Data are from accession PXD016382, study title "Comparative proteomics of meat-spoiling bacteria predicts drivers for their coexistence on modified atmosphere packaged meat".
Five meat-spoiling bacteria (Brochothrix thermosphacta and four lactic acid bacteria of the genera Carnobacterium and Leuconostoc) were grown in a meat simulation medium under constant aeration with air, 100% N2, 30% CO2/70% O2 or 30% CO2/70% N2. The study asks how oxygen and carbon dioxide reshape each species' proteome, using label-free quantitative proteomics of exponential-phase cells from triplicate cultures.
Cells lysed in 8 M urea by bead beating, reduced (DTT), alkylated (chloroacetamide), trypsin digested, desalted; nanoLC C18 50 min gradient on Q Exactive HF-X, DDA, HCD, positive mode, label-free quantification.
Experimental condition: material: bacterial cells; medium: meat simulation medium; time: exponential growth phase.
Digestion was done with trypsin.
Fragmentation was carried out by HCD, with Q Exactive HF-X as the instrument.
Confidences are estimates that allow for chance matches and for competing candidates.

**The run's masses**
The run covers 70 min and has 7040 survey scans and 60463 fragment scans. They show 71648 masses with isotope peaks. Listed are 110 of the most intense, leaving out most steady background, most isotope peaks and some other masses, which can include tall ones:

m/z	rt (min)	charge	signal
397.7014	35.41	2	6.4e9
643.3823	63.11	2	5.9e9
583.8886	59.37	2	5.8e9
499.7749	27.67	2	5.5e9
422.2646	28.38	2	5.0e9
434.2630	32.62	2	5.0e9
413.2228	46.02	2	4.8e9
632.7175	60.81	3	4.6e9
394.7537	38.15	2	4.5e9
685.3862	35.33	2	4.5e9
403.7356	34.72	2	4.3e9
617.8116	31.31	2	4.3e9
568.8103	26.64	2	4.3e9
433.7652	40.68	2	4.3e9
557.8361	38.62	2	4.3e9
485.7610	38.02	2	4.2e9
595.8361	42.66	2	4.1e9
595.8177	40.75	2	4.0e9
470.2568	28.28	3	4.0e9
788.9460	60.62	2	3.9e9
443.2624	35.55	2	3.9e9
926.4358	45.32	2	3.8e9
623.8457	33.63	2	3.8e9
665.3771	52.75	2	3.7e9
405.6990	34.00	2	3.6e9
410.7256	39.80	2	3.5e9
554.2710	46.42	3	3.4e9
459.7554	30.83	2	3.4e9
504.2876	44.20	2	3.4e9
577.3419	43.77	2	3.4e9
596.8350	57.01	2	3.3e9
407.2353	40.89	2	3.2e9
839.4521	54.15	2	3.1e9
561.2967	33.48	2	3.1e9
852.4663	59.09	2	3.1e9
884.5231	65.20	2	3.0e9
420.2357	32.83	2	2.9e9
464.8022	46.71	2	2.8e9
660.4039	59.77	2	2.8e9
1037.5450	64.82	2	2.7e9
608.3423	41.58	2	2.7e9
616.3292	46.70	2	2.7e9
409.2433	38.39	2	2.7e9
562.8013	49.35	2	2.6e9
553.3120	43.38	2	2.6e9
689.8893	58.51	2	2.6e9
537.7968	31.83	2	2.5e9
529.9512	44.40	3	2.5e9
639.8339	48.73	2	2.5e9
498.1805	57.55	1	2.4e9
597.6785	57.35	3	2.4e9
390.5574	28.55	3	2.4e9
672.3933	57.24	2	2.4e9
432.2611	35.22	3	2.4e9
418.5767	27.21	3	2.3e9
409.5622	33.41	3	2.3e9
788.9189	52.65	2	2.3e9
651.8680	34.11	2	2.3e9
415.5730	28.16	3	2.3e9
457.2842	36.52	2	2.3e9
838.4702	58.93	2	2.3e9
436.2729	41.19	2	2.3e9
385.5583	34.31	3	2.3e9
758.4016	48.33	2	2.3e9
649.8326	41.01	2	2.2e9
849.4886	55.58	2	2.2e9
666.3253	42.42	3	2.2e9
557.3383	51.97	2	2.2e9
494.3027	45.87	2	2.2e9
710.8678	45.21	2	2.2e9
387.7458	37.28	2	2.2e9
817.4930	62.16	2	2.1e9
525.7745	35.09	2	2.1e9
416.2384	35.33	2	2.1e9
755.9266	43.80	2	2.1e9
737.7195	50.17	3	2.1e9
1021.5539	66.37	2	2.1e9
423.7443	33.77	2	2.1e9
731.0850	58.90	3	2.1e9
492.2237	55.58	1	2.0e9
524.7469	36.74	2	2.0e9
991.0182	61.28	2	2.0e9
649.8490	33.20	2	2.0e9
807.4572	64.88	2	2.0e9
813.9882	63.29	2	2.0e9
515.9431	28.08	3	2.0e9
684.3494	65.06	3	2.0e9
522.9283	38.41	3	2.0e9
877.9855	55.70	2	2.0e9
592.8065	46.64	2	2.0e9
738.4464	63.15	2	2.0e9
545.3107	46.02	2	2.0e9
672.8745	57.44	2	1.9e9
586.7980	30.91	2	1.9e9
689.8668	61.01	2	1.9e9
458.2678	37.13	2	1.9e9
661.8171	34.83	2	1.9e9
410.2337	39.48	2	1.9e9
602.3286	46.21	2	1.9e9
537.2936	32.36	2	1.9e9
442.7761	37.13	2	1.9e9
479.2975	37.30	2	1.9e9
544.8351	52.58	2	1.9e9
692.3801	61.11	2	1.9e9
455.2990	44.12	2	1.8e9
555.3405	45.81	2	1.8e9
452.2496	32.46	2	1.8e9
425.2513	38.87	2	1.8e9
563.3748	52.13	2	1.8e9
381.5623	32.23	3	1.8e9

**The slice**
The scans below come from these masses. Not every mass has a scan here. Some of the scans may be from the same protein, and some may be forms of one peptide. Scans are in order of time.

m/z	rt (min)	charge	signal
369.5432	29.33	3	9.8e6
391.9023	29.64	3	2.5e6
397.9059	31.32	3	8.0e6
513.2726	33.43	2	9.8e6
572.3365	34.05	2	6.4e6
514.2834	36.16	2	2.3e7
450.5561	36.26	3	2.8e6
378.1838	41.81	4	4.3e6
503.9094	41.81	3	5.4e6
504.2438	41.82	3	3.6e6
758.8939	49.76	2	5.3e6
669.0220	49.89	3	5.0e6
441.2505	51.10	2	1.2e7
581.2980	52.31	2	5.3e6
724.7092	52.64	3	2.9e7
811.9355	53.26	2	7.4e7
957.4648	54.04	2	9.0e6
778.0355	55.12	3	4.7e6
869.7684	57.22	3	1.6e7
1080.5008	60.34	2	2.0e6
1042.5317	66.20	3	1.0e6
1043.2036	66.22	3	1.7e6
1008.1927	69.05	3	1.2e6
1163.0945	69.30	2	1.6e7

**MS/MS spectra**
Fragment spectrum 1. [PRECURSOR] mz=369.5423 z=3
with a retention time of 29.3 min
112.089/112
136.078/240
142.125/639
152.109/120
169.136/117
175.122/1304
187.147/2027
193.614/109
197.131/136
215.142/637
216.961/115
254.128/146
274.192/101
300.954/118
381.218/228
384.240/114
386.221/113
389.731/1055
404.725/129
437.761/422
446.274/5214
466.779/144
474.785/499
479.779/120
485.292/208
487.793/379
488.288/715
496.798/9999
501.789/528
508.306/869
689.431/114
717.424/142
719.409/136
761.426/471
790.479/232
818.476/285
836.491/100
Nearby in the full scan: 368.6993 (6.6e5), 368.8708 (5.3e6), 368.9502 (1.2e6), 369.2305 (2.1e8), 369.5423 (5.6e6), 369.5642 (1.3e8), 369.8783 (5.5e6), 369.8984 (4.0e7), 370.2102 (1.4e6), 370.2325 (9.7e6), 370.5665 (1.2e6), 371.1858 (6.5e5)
Leading candidate: QAVYDNIKR (confidence 65%)
Labelled peaks: 175.122: y1, 152.109: y2^2, 404.725: y6^2, 136.078: immonium Y

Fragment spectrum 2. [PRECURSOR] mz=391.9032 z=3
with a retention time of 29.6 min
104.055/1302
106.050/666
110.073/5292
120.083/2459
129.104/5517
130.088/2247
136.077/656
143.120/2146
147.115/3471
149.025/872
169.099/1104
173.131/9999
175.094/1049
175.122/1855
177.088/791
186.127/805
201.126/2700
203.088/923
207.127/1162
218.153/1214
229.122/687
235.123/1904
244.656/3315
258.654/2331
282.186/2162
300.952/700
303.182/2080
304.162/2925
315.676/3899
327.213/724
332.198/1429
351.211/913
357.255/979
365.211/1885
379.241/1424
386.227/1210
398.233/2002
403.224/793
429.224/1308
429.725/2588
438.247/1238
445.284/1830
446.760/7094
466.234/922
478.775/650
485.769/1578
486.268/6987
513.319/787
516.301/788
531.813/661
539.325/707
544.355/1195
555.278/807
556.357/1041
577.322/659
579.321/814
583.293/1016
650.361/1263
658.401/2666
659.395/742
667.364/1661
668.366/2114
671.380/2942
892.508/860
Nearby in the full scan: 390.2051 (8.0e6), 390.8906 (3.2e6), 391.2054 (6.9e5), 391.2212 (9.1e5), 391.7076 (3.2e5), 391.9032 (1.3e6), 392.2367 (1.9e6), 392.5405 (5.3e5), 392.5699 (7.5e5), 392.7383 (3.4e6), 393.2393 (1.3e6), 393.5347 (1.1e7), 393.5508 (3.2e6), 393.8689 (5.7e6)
Leading candidate: unassigned

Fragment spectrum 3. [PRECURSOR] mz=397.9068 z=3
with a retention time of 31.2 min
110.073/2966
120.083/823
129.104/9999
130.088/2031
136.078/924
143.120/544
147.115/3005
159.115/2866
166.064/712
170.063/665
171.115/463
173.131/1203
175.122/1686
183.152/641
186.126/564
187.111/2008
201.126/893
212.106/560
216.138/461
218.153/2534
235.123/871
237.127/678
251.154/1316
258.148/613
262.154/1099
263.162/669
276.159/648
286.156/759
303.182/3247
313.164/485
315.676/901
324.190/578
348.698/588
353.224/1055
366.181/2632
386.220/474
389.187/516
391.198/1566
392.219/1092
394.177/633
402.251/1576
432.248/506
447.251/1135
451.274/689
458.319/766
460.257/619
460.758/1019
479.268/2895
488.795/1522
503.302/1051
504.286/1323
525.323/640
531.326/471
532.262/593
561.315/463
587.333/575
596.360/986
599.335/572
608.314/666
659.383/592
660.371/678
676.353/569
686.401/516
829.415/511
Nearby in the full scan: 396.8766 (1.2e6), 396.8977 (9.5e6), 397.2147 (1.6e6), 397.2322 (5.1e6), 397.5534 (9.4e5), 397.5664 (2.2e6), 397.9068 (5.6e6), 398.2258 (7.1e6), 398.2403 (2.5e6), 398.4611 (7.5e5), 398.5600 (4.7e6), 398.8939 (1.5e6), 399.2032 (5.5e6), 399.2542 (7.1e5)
Leading candidate: KGIPHNVLN[Deamidated]AK (confidence 90%); else KGIPHN[Deamidated]VLNAK (confidence 5%)
Localization is not certain.
Labelled peaks (top candidate): 147.115: y1, 218.153: y2, 659.383: y6, 447.251: y8^2, 186.126: b2, 324.190: b6^2, 129.104: y1-H2O, 130.088: y1-NH3, 201.126: y2-NH3, 315.676: b6-NH3^2, 479.268: b9-NH3^2, 676.353: int(PHNVLN[Deamidated]), 110.073: immonium H

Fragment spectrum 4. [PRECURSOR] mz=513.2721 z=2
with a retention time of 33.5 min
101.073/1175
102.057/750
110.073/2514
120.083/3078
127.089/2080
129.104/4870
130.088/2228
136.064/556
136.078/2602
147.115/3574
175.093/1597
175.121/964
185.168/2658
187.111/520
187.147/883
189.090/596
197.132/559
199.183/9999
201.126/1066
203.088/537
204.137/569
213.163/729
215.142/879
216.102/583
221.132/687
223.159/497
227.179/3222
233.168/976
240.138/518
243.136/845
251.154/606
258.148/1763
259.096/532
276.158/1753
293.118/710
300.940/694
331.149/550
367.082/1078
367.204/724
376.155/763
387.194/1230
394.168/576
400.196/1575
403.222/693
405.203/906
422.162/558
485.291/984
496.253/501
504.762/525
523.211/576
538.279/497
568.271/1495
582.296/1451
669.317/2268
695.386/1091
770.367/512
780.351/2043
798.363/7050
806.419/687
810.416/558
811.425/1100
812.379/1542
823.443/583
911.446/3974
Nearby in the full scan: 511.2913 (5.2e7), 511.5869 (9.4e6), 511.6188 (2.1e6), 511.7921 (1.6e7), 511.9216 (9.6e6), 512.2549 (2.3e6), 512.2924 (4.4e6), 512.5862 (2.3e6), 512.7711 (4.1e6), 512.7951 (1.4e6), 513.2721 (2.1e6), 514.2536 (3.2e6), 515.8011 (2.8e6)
Leading candidate: ILETYEEK with an M+1 precursor (confidence 99%)
Labelled peaks: 147.115: y1, 276.158: y2, 405.203: y3, 568.271: y4, 669.317: y5, 798.363: y6, 911.446: y7, 227.179: b2, 129.104: y1-H2O, 130.088: y1-NH3, 258.148: y2-H2O, 387.194: y3-H2O, 780.351: y6-H2O, 199.183: a2, 215.142: int(LE-CO), 243.136: int(LE), 259.096: int(EE), 293.118: int(YE), 376.155: int(ETY-H2O), 394.168: int(ETY), 422.162: int(YEE), 523.211: int(ETYE), 102.057: immonium E, 136.078: immonium Y

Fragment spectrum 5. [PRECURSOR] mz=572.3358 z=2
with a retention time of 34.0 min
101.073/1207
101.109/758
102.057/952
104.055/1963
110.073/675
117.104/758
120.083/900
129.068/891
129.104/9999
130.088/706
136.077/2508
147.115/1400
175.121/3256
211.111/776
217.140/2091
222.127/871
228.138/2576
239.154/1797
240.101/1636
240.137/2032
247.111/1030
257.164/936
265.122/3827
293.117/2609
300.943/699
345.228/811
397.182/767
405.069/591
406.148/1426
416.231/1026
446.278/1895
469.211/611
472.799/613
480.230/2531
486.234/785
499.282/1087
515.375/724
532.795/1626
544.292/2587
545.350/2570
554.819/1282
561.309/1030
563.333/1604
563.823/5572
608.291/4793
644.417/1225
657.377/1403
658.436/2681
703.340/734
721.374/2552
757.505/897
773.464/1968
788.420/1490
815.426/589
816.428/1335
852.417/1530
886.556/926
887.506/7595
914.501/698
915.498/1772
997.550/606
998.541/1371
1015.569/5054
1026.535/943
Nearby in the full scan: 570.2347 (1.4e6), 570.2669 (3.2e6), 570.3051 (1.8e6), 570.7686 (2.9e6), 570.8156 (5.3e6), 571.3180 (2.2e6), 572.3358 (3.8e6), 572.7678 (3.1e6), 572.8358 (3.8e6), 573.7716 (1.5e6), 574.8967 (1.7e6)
Leading candidate: KQNDIVTGLR (confidence 99%)
Labelled peaks: 175.121: y1, 345.228: y3, 446.278: y4, 545.350: y5, 658.436: y6, 773.464: y7, 887.506: y8, 1015.569: y9, 257.164: b2, 486.234: b4, 997.550: y9-H2O, 998.541: y9-NH3, 499.282: y9-H2O^2, 239.154: b2-H2O, 240.137: b2-NH3, 469.211: b4-NH3, 101.109: a1, 563.333: p-H2O^2, 563.823: p-NH3^2, 101.073: immonium Q
Another precursor seems to contribute: EYMIQSM[Oxidation]AR/2 at m/z 572.77, with 293.117: b2, 480.230: y4, 608.291: y5, 721.374: y6, 852.417: y7

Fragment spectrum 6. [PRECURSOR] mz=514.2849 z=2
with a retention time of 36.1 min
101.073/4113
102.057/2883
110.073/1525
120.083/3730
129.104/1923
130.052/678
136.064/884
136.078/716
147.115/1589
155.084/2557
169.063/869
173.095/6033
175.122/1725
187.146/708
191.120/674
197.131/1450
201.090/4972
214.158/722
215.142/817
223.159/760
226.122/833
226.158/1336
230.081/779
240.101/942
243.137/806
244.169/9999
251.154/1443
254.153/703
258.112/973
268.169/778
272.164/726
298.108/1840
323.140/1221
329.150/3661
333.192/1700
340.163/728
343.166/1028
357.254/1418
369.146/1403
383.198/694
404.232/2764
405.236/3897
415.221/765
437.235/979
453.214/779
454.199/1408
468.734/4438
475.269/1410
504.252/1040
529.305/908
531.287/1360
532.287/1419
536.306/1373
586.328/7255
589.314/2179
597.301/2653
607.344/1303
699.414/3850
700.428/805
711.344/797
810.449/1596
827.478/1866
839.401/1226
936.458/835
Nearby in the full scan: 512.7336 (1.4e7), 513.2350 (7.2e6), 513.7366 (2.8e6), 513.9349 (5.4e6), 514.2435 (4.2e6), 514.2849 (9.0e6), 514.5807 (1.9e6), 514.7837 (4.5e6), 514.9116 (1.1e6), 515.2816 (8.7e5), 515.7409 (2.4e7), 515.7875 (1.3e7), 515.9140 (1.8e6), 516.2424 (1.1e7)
Leading candidate: AEQLGGDIPK (confidence 99%)
Labelled peaks: 147.115: y1, 244.169: y2, 357.254: y3, 529.305: y5, 586.328: y6, 699.414: y7, 827.478: y8, 201.090: b2, 329.150: b3, 129.104: y1-H2O, 226.158: y2-H2O, 810.449: y8-NH3, 405.236: y8-H2O^2, 173.095: a2, 230.081: int(GGD), 343.166: int(LGGD), 383.198: int(GDIP), 101.073: immonium Q, 102.057: immonium E
Another precursor seems to contribute: EGEAFAPGANPMHGR/3 at m/z 514.25, with 175.122: y1, 597.301: y5, 711.344: y6, 839.401: y8, 936.458: y9

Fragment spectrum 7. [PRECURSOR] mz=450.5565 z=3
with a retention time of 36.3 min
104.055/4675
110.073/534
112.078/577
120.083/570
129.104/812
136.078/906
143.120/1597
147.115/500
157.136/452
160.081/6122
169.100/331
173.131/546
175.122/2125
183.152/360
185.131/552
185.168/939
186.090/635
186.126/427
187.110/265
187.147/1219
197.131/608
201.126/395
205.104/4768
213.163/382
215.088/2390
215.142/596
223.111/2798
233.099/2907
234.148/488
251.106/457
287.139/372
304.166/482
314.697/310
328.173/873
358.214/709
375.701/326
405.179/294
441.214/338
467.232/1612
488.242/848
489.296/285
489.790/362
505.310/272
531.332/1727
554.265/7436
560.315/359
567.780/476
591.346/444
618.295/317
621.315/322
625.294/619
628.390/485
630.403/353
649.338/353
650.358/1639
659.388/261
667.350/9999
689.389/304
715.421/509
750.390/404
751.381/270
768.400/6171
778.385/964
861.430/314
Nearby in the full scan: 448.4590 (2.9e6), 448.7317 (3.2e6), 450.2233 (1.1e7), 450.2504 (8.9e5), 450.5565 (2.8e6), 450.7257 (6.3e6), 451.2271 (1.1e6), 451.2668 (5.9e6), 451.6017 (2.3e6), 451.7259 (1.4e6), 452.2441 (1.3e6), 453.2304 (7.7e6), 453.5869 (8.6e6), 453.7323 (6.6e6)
Leading candidate: VDC[Carbamidomethyl]LDKWQER with an M+1 precursor (confidence 85%)
Labelled peaks: 175.122: y1, 304.166: y2, 861.430: y6, 567.780: y8^2, 625.294: y9^2, 287.139: y2-NH3, 187.110: a2

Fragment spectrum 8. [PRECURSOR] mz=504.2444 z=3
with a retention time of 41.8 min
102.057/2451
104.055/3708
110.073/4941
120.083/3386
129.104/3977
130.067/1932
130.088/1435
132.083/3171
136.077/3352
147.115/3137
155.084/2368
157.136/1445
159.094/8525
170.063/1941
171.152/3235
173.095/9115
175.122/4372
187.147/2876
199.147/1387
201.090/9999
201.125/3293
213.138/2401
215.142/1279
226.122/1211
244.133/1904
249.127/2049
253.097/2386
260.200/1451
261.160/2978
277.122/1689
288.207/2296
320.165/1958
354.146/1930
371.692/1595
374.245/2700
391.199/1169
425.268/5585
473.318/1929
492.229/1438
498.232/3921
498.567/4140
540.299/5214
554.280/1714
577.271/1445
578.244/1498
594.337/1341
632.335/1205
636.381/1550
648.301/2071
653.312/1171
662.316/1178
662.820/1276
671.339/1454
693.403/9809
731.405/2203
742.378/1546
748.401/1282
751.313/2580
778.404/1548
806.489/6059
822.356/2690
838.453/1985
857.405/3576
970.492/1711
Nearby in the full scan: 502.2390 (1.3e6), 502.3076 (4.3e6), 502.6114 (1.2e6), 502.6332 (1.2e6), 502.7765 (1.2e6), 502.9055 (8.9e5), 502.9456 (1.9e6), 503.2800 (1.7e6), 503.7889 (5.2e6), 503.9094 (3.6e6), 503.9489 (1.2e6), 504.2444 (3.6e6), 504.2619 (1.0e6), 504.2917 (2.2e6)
Leading candidate: WTDHIDAMDHLR with an M+1 precursor (confidence 99%)
Labelled peaks: 175.122: y1, 288.207: y2, 425.268: y3, 213.138: y3^2, 540.299: y4, 671.339: y5, 742.378: y6, 371.692: y6^2, 857.405: y7, 970.492: y8, 554.280: y9^2, 662.316: y11^2, 653.312: b5, 498.232: p-NH3^3, 354.146: int(TDH), 104.055: immonium M, 110.073: immonium H, 159.094: immonium W, 498.567: p-NH3^3 13C, 662.820: y11^2 13C

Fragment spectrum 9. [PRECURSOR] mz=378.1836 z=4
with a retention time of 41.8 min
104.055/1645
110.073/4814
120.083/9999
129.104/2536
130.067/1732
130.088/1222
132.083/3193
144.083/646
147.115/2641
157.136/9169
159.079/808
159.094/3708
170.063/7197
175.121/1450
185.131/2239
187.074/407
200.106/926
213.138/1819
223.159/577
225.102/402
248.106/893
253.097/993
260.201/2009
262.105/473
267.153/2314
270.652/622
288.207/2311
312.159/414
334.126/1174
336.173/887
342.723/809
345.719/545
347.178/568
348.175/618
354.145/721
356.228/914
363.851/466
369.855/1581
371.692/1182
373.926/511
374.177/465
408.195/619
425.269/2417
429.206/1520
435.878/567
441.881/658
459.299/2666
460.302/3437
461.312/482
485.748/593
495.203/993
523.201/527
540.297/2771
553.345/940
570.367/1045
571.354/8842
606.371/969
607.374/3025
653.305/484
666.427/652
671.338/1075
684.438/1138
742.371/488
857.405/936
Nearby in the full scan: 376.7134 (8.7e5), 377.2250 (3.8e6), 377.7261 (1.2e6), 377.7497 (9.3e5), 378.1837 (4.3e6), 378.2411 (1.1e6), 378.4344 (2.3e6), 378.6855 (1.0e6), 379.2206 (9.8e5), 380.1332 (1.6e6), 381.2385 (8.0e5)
Leading candidate: WTDHIDAMDHLR (confidence 99%)
Labelled peaks: 175.121: y1, 288.207: y2, 425.269: y3, 213.138: y3^2, 540.297: y4, 270.652: y4^2, 671.338: y5, 336.173: y5^2, 742.371: y6, 371.692: y6^2, 857.405: y7, 429.206: y7^2, 485.748: y8^2, 369.855: y9^3, 408.195: y10^3, 441.881: y11^3, 373.926: p-NH3^4, 354.145: int(TDH), 104.055: immonium M, 110.073: immonium H, 159.094: immonium W, 374.177: p-NH3^4 13C

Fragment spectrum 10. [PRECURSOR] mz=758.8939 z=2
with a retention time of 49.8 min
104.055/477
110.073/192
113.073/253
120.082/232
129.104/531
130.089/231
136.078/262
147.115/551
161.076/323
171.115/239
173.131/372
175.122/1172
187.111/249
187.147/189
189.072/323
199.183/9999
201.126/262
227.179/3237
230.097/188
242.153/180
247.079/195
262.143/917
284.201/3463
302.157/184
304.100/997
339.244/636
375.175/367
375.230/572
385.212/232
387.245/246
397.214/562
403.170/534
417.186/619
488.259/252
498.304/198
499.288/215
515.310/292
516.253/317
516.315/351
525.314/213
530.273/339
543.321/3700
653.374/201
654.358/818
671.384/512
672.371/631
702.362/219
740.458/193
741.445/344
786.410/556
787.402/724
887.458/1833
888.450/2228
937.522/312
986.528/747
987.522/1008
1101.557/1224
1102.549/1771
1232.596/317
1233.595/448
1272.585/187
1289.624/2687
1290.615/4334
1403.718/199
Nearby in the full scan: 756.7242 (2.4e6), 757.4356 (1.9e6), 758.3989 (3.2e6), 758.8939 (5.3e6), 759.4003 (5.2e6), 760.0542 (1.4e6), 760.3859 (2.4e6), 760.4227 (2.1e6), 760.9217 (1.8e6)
Leading candidate: NIGFM[Oxidation]IGNYRSTK (confidence 35%)
Labelled peaks: 147.115: y1, 654.358: y5, 1232.596: y10, 1289.624: y11, 130.089: y1-NH3, 1272.585: y11-NH3, 104.055: immonium M, 120.082: immonium F, 136.078: immonium Y, 1233.595: y10 13C

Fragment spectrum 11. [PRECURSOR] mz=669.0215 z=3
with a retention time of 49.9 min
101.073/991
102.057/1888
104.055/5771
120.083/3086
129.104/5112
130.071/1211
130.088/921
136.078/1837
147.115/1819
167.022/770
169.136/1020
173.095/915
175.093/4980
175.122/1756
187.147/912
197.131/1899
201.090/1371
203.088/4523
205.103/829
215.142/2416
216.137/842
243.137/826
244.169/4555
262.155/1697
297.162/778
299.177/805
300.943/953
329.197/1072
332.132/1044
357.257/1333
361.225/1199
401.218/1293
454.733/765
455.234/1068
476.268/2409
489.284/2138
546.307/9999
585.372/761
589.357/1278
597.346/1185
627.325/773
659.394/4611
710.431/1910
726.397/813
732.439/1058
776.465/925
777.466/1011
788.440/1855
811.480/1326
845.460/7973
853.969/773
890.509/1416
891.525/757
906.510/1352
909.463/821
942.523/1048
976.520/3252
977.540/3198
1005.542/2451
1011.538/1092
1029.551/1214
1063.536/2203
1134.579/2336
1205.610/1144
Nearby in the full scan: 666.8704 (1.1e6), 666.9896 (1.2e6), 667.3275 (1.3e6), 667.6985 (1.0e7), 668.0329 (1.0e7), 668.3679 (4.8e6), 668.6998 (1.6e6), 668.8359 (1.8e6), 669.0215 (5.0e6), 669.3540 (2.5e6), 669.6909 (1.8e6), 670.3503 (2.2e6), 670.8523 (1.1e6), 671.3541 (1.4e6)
Leading candidate: SKGQPVITMSMGELGQVSR (confidence 99%)
Labelled peaks: 175.122: y1, 262.155: y2, 361.225: y3, 489.284: y4, 546.307: y5, 659.394: y6, 788.440: y7, 845.460: y8, 1063.536: y10, 216.137: b2, 401.218: b4, 597.346: b6, 299.177: b6^2, 710.431: b7, 811.480: b8, 942.523: b9, 1029.551: b10, 1011.538: b10-H2O, 101.073: immonium Q, 102.057: immonium E, 104.055: immonium M

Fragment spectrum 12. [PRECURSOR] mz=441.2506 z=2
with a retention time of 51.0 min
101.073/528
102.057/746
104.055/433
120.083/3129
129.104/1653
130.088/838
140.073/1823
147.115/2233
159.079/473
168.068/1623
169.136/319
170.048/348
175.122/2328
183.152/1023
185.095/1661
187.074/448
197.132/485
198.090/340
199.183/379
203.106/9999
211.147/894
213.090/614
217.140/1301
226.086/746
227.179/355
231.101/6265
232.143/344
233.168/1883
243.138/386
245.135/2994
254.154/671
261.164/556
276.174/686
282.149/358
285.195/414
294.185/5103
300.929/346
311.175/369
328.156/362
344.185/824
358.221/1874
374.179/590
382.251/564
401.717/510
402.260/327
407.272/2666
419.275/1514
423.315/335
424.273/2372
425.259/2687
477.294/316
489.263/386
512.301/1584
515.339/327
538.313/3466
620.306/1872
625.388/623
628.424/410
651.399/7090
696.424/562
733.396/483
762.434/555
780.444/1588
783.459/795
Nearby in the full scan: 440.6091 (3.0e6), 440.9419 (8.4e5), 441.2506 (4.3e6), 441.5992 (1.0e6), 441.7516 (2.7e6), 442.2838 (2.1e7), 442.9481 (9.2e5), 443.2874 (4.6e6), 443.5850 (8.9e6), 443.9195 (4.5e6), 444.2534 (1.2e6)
Leading candidate: TEIMLFK (confidence 99%)
Labelled peaks: 147.115: y1, 294.185: y2, 407.272: y3, 538.313: y4, 651.399: y5, 780.444: y6, 231.101: b2, 344.185: b3, 129.104: y1-H2O, 130.088: y1-NH3, 276.174: y2-H2O, 762.434: y6-H2O, 213.090: b2-H2O, 203.106: a2, 217.140: int(IM-CO), 233.168: int(LF-CO), 243.138: int(EI), 245.135: int(IM), 261.164: int(LF), 358.221: int(IML), 374.179: int(EIM), 102.057: immonium E, 104.055: immonium M, 120.083: immonium F

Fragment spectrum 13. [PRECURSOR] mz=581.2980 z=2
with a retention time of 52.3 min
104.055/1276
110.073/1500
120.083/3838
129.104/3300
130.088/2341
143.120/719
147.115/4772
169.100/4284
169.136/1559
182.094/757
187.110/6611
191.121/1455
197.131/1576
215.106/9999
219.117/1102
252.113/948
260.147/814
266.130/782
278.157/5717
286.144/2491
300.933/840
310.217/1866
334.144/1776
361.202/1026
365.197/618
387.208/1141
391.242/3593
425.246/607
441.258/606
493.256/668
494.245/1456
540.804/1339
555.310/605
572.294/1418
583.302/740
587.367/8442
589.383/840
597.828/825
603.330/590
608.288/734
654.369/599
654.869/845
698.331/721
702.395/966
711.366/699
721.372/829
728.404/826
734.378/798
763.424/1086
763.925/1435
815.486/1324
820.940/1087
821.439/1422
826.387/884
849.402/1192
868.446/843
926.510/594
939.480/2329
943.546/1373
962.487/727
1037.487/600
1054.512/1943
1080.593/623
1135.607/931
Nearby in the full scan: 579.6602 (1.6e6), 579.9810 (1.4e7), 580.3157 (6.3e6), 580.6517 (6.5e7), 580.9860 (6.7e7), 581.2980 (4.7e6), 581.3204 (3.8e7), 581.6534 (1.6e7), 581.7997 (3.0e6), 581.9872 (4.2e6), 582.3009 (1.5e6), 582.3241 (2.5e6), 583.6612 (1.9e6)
Leading candidate: QAIDMIEWR (confidence 90%)
Labelled peaks: 361.202: y2, 603.330: y4, 734.378: y5, 849.402: y6, 962.487: y7, 182.094: b2-H2O, 572.294: p-H2O^2, 104.055: immonium M
Another precursor seems to contribute: VDAFLNHQIDPVLMK/3 at m/z 580.65, with 147.115: y1, 215.106: b2, 278.157: y2, 286.144: b3, 391.242: y3, 587.367: y5, 702.395: y6, 1080.593: y9

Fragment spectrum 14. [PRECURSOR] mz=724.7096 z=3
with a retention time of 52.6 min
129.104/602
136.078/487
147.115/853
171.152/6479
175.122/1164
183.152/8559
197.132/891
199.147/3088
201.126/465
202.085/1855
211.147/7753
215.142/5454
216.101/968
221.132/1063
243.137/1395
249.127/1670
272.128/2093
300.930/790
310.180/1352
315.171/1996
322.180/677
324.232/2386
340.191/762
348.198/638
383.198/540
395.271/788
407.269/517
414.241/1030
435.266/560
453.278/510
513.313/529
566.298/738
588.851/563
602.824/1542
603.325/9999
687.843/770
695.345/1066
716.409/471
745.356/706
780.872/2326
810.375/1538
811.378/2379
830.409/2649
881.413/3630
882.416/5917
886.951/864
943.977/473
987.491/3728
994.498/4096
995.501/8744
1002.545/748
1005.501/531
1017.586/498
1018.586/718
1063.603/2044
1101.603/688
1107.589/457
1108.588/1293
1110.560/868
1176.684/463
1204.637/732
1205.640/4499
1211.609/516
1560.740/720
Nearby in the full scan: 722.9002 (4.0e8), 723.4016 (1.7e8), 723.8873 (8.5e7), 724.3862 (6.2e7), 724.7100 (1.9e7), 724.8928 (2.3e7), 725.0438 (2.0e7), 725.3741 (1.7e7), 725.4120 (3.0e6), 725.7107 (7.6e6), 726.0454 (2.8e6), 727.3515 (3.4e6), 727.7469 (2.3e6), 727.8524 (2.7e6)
Leading candidate: VVSNLVADYTSGLEREEYK (confidence 99%)
Labelled peaks: 147.115: y1, 310.180: y2, 1110.560: y9, 1211.609: y10, 687.843: y11^2, 745.356: y12^2, 1560.740: y13, 780.872: y13^2, 830.409: y14^2, 886.951: y15^2, 943.977: y16^2, 987.491: y17^2, 199.147: b2, 513.313: b5, 129.104: y1-H2O, 383.198: b4-NH3, 171.152: a2, 315.171: int(SNL), 414.241: int(VSNL), 136.078: immonium Y

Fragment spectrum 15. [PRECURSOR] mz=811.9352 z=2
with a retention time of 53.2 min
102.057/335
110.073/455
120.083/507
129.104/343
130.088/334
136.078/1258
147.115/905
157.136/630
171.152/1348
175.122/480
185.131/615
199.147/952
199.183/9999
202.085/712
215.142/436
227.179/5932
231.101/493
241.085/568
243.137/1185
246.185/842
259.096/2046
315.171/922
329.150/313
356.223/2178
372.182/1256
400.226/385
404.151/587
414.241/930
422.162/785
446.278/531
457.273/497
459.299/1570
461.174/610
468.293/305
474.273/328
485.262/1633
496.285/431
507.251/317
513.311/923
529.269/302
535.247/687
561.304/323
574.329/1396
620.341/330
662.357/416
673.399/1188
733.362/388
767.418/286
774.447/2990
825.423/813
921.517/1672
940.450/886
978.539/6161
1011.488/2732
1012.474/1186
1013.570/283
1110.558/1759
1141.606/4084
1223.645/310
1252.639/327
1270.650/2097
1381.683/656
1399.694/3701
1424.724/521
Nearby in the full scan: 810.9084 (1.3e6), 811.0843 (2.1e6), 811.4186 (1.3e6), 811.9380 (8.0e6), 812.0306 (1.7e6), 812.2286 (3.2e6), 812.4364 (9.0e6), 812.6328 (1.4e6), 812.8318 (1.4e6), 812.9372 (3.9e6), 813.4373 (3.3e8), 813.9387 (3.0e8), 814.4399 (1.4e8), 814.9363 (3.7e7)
Relative to scan 14, this peptide measures about 549.25 Da lighter. Shared peaks include that scan's b2 and b5. Moved by the same mass: that scan's y9 to 561.304 (y5 here), y10 to 662.357 (y6 here), y13 to 1011.488 (y9 here).
Leading candidate: VVSNLVADYTSGLER (confidence 99%)
Labelled peaks: 175.122: y1, 474.273: y4, 561.304: y5, 662.357: y6, 825.423: y7, 940.450: y8, 1011.488: y9, 1110.558: y10, 1223.645: y11, 1424.724: y13, 199.147: b2, 400.226: b4, 513.311: b5, 496.285: b5-NH3, 171.152: a2, 102.057: immonium E, 136.078: immonium Y

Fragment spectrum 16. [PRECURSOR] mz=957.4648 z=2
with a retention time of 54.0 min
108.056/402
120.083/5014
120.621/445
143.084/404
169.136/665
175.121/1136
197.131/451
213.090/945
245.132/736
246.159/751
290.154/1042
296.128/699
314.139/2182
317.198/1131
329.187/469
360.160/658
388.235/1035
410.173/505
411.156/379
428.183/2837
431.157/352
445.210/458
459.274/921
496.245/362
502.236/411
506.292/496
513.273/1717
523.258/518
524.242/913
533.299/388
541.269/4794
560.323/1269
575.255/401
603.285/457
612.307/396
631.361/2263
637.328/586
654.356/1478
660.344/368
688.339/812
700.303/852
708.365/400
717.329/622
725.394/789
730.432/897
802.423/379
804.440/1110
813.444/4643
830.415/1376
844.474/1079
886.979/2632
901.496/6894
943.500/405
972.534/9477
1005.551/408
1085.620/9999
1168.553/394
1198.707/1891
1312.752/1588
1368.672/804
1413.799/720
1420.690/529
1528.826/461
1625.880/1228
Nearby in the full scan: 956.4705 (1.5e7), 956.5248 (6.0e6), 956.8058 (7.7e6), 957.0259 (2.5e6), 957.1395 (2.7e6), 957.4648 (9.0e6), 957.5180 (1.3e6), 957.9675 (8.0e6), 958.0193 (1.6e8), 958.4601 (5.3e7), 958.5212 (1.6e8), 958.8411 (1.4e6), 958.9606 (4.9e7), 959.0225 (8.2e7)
Leading candidate: unidentified

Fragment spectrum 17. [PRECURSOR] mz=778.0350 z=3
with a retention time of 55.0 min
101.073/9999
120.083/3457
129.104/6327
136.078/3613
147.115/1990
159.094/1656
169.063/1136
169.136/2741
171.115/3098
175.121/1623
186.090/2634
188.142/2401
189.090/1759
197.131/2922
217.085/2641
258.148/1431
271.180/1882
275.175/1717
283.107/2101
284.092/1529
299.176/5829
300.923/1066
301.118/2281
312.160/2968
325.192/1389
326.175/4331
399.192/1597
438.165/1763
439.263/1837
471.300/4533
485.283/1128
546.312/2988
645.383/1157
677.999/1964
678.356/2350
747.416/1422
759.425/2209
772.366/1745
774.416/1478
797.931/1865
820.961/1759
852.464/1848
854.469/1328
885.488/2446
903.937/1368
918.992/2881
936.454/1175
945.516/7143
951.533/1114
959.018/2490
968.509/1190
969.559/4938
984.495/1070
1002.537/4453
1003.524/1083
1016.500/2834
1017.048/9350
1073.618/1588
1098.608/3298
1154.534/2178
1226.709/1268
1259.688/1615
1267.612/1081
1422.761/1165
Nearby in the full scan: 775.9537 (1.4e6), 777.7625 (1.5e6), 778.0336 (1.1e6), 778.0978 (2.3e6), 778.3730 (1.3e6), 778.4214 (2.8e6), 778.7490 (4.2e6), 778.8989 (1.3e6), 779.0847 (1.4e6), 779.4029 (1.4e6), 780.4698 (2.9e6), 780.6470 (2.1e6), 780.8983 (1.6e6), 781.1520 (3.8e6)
Leading candidate: QGDPGATQFYLSMEDELM[Oxidation]KR (confidence 85%); else QGDPGATQFYLSM[Oxidation]EDELMKR (confidence 5%)
Localization is not certain.
Labelled peaks (top candidate): 175.121: y1, 936.454: y7, 1154.534: y9, 1267.612: y10, 903.937: y14^2, 1016.500: y17^2, 677.999: y17^3, 186.090: b2, 301.118: b3, 546.312: y4-NH3, 984.495: y17-CH4SO^2, 169.063: b2-NH3, 283.107: b3-H2O, 284.092: b3-NH3, 438.165: b5-NH3, 101.073: a1, 772.366: p-NH3^3, 120.083: immonium F, 136.078: immonium Y

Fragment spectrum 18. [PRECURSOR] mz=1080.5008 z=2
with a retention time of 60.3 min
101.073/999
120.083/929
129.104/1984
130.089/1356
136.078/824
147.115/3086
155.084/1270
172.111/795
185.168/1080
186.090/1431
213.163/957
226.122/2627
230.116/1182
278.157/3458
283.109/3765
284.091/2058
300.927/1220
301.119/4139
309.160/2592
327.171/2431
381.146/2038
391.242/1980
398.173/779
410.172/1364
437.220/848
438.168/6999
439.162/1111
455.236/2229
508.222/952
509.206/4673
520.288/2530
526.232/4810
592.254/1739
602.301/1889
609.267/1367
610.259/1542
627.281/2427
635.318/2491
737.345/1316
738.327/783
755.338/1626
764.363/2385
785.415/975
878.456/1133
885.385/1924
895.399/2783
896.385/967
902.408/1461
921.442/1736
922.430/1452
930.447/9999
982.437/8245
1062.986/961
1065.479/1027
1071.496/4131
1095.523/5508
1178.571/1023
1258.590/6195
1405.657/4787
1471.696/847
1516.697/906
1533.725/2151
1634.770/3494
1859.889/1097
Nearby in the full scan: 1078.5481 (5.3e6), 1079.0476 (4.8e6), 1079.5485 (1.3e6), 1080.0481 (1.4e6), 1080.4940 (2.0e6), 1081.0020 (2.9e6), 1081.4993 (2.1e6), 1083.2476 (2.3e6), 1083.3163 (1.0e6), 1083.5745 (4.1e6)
Compared with scan 17, the neutral mass is about 172.10 Da lighter. Recurring here: scan 17's b2 and b3. Moved by the same mass, divided by the ion's charge: scan 17's y7 to 764.363 (y6 here), y9 to 982.437 (y8 here), y10 to 1095.523 (y9 here), y17^2 to 930.447 (y16^2 here).
Leading candidate: QGDPGATQFYLSMEDELMK (confidence 99%)
Labelled peaks: 147.115: y1, 278.157: y2, 391.242: y3, 520.288: y4, 635.318: y5, 764.363: y6, 895.399: y7, 982.437: y8, 1095.523: y9, 1258.590: y10, 1405.657: y11, 1533.725: y12, 1634.770: y13, 1859.889: y16, 930.447: y16^2, 186.090: b2, 301.119: b3, 398.173: b4, 526.232: b6, 627.281: b7, 755.338: b8, 902.408: b9, 1065.479: b10, 1178.571: b11, 129.104: y1-H2O, 130.089: y1-NH3, 1516.697: y12-NH3, 921.442: y16-H2O^2, 283.109: b3-H2O, 284.091: b3-NH3, 381.146: b4-NH3, 438.168: b5-NH3, 508.222: b6-H2O, 509.206: b6-NH3, 609.267: b7-H2O, 610.259: b7-NH3, 885.385: b9-NH3, 101.073: a1, 1071.496: p-H2O^2, 155.084: int(PG), 226.122: int(PGA), 230.116: int(TQ), 327.171: int(PGAT), 602.301: int(PGATQF), 120.083: immonium F, 136.078: immonium Y

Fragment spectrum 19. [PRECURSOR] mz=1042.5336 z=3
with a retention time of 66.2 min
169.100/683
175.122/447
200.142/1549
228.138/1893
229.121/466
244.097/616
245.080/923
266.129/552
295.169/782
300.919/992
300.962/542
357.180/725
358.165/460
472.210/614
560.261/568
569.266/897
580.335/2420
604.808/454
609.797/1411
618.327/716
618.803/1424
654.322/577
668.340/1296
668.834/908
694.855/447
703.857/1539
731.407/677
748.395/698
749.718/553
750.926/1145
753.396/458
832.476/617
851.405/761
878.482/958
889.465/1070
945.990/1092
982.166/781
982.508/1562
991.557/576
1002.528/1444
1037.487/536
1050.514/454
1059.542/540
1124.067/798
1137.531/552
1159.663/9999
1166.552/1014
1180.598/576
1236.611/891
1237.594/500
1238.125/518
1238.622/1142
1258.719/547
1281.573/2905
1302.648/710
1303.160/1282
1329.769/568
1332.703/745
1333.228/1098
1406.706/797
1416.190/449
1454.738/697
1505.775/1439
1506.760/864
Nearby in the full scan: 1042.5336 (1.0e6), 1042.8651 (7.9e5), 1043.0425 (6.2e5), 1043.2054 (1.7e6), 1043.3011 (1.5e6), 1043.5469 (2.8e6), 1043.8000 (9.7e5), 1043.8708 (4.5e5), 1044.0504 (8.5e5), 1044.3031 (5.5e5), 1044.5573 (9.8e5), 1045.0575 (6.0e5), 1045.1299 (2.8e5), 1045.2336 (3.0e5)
Leading candidate: HQITENQWEDPKVTALLNELDEINLY (confidence 90%)
Labelled peaks: 295.169: y2, 266.129: b2, 851.405: b7, 1037.487: b8, 1166.552: b9, 1281.573: b10, 945.990: b16^2, 1002.528: b17^2, 1059.542: b18^2, 1124.067: b19^2, 1180.598: b20^2, 1238.125: b21^2, 1302.648: b22^2, 1416.190: b24^2, 1238.622: b21^2 13C, 1303.160: b22^2 13C

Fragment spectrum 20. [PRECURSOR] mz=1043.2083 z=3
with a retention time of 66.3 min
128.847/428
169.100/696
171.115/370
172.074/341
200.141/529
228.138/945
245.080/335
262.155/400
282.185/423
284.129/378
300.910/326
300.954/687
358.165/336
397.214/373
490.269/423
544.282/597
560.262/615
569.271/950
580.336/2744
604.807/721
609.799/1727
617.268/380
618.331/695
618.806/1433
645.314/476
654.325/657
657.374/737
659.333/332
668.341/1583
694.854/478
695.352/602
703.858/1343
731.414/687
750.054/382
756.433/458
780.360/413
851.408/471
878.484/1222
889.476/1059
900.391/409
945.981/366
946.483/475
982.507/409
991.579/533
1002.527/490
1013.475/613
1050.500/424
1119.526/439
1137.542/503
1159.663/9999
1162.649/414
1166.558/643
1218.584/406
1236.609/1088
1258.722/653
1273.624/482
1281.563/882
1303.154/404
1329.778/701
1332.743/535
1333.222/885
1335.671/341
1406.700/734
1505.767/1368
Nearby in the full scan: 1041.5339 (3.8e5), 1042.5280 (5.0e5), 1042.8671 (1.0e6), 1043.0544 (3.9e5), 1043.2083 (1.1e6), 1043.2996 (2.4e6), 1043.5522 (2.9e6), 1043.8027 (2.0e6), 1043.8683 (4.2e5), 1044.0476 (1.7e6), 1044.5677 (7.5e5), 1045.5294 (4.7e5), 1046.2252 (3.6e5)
Leading candidate: HQITENQWEDPKVTALLNELDEINLY with an M+2 precursor (confidence 40%)
Labelled peaks: 851.408: b7, 1281.563: b10, 945.981: b16^2, 1002.527: b17^2, 1218.584: y10-NH3, 946.483: b16^2 13C

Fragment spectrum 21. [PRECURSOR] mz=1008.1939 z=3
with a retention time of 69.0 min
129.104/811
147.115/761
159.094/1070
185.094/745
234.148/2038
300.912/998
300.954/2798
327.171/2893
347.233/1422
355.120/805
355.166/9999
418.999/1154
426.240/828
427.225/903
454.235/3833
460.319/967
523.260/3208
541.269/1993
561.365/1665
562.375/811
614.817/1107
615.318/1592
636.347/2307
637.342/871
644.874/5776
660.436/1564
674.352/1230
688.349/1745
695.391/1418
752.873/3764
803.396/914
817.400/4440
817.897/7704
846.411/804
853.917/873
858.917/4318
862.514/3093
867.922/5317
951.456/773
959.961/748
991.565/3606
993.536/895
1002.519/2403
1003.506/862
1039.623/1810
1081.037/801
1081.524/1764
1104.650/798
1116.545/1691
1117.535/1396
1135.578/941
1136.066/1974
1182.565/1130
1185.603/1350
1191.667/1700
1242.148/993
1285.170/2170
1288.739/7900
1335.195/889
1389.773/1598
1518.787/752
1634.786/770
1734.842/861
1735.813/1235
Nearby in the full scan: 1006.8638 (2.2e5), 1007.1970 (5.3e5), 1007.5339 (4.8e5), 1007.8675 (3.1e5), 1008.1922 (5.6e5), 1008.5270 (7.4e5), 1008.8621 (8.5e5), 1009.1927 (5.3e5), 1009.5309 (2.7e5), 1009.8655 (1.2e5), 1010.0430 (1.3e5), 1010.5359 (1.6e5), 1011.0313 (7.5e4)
Leading candidate: SN[Ammonia-loss]GLVSLVSHHNFEETPSLEAMVTLLSK (confidence 70%)
Labelled peaks: 147.115: y1, 234.148: y2, 347.233: y3, 460.319: y4, 561.365: y5, 660.436: y6, 862.514: y8, 991.565: y9, 1104.650: y10, 1191.667: y11, 1288.739: y12, 644.874: y12^2, 1389.773: y13, 695.391: y13^2, 1135.578: y20^2, 1285.170: y23^2, 355.166: b4, 454.235: b5, 541.269: b6, 614.817: b12^2, 688.349: b13^2, 752.873: b14^2, 817.400: b15^2, 1734.842: b16, 867.922: b16^2, 959.961: b18^2, 1081.037: b20^2, 1116.545: b21^2, 129.104: y1-H2O, 523.260: b6-H2O, 636.347: b7-H2O, 858.917: b16-H2O^2, 951.456: b18-NH3^2, 327.171: a4, 426.240: a5, 1002.519: p-NH3^3, 185.094: int(PS), 427.225: int(PSLE), 615.318: b12^2 13C, 817.897: b15^2 13C

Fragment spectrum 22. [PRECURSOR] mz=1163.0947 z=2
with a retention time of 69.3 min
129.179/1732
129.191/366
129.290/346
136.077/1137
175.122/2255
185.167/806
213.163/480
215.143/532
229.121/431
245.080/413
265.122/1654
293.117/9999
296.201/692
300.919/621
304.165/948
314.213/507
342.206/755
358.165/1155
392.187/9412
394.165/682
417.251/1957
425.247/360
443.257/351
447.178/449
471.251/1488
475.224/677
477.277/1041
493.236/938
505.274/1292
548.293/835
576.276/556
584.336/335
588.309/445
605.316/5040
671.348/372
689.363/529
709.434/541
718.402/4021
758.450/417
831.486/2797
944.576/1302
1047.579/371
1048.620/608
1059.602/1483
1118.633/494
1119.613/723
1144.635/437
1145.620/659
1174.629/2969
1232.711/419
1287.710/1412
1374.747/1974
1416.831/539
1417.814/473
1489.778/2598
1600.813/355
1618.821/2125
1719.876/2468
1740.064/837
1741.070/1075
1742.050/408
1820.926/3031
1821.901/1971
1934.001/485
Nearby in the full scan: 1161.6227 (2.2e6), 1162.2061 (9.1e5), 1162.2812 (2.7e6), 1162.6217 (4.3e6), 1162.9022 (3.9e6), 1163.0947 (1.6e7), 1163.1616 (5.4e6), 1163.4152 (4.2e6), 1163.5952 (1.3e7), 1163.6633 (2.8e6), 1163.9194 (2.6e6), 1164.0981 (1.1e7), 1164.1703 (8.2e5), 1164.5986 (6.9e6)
Leading candidate: YEVITTEDSLDDIILGMIER (confidence 99%)
Labelled peaks: 175.122: y1, 304.165: y2, 417.251: y3, 548.293: y4, 605.316: y5, 718.402: y6, 831.486: y7, 944.576: y8, 1059.602: y9, 1174.629: y10, 1287.710: y11, 1374.747: y12, 1489.778: y13, 1618.821: y14, 1719.876: y15, 1820.926: y16, 1934.001: y17, 293.117: b2, 392.187: b3, 505.274: b4, 1600.813: y14-H2O, 588.309: b5-H2O, 689.363: b6-H2O, 265.122: a2, 477.277: a4, 185.167: int(VI-CO), 213.163: int(VI), 215.143: int(IT), 229.121: int(EV), 245.080: int(ED), 296.201: int(VIT-H2O), 314.213: int(VIT), 342.206: int(EVI), 443.257: int(EVIT), 447.178: int(TTED), 136.077: immonium Y

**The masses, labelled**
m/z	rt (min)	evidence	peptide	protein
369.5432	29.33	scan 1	QAVYDNIKR (uncertain)	ylxM, if the peptide is right
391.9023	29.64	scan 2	unknown	-
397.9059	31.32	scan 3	KGIPHNVLN[Deamidated]AK (site uncertain)	secA
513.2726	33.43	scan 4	ILETYEEK with an M+1 precursor	ylxM
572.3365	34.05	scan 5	KQNDIVTGLR	ylxM
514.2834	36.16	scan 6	AEQLGGDIPK	aroD
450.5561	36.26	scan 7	VDC[Carbamidomethyl]LDKWQER with an M+1 precursor	aroD
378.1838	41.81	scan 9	WTDHIDAMDHLR	secA
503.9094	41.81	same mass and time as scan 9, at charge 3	WTDHIDAMDHLR	secA
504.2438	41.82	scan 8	WTDHIDAMDHLR with an M+1 precursor	secA
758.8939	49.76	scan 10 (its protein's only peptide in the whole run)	NIGFM[Oxidation]IGNYRSTK (only a guess)	Bacteriocin immunity protein (A0ABP2B6H1), if the peptide is right (rests on one peptide)
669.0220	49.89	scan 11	SKGQPVITMSMGELGQVSR	aroD
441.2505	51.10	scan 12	TEIMLFK	aroD
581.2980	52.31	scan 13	QAIDMIEWR	aroD
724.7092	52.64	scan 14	VVSNLVADYTSGLEREEYK	secA
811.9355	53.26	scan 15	VVSNLVADYTSGLER	secA
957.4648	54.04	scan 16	unknown	-
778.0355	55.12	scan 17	QGDPGATQFYLSMEDELM[Oxidation]KR (site uncertain)	secA
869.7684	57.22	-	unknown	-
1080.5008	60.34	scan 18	QGDPGATQFYLSMEDELMK	secA
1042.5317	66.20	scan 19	HQITENQWEDPKVTALLNELDEINLY	ylxM
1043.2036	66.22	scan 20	HQITENQWEDPKVTALLNELDEINLY with an M+2 precursor (only a guess)	ylxM, if the peptide is right
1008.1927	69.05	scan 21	SN[Ammonia-loss]GLVSLVSHHNFEETPSLEAMVTLLSK (uncertain)	aroD, if the peptide is right
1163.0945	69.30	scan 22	YEVITTEDSLDDIILGMIER	secA

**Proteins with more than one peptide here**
- Scans 3, 8, 9, 14, 15, 17, 18 and 22: 7 peptides of Protein translocase subunit SecA (secA, A0A1D2LTI2). These scans cover residues 451-461, 528-547, 613-651 and 722-733 of its 836 residues.
- Scans 4, 5 and 19: 3 peptides of UPF0122 protein BTBSAS_80082 (ylxM, A0A1D2K7J0). These scans cover residues 61-68 and 77-112 of its 112 residues. Scans 1 and 20 may belong here too.
- Scans 6, 7, 11, 12 and 13: 5 peptides of 3-dehydroquinate dehydratase (aroD, A0A1D2KP01). These scans cover residues 33-39, 43-61, 164-173 and 198-216 of its 250 residues. Scan 21 may belong here too.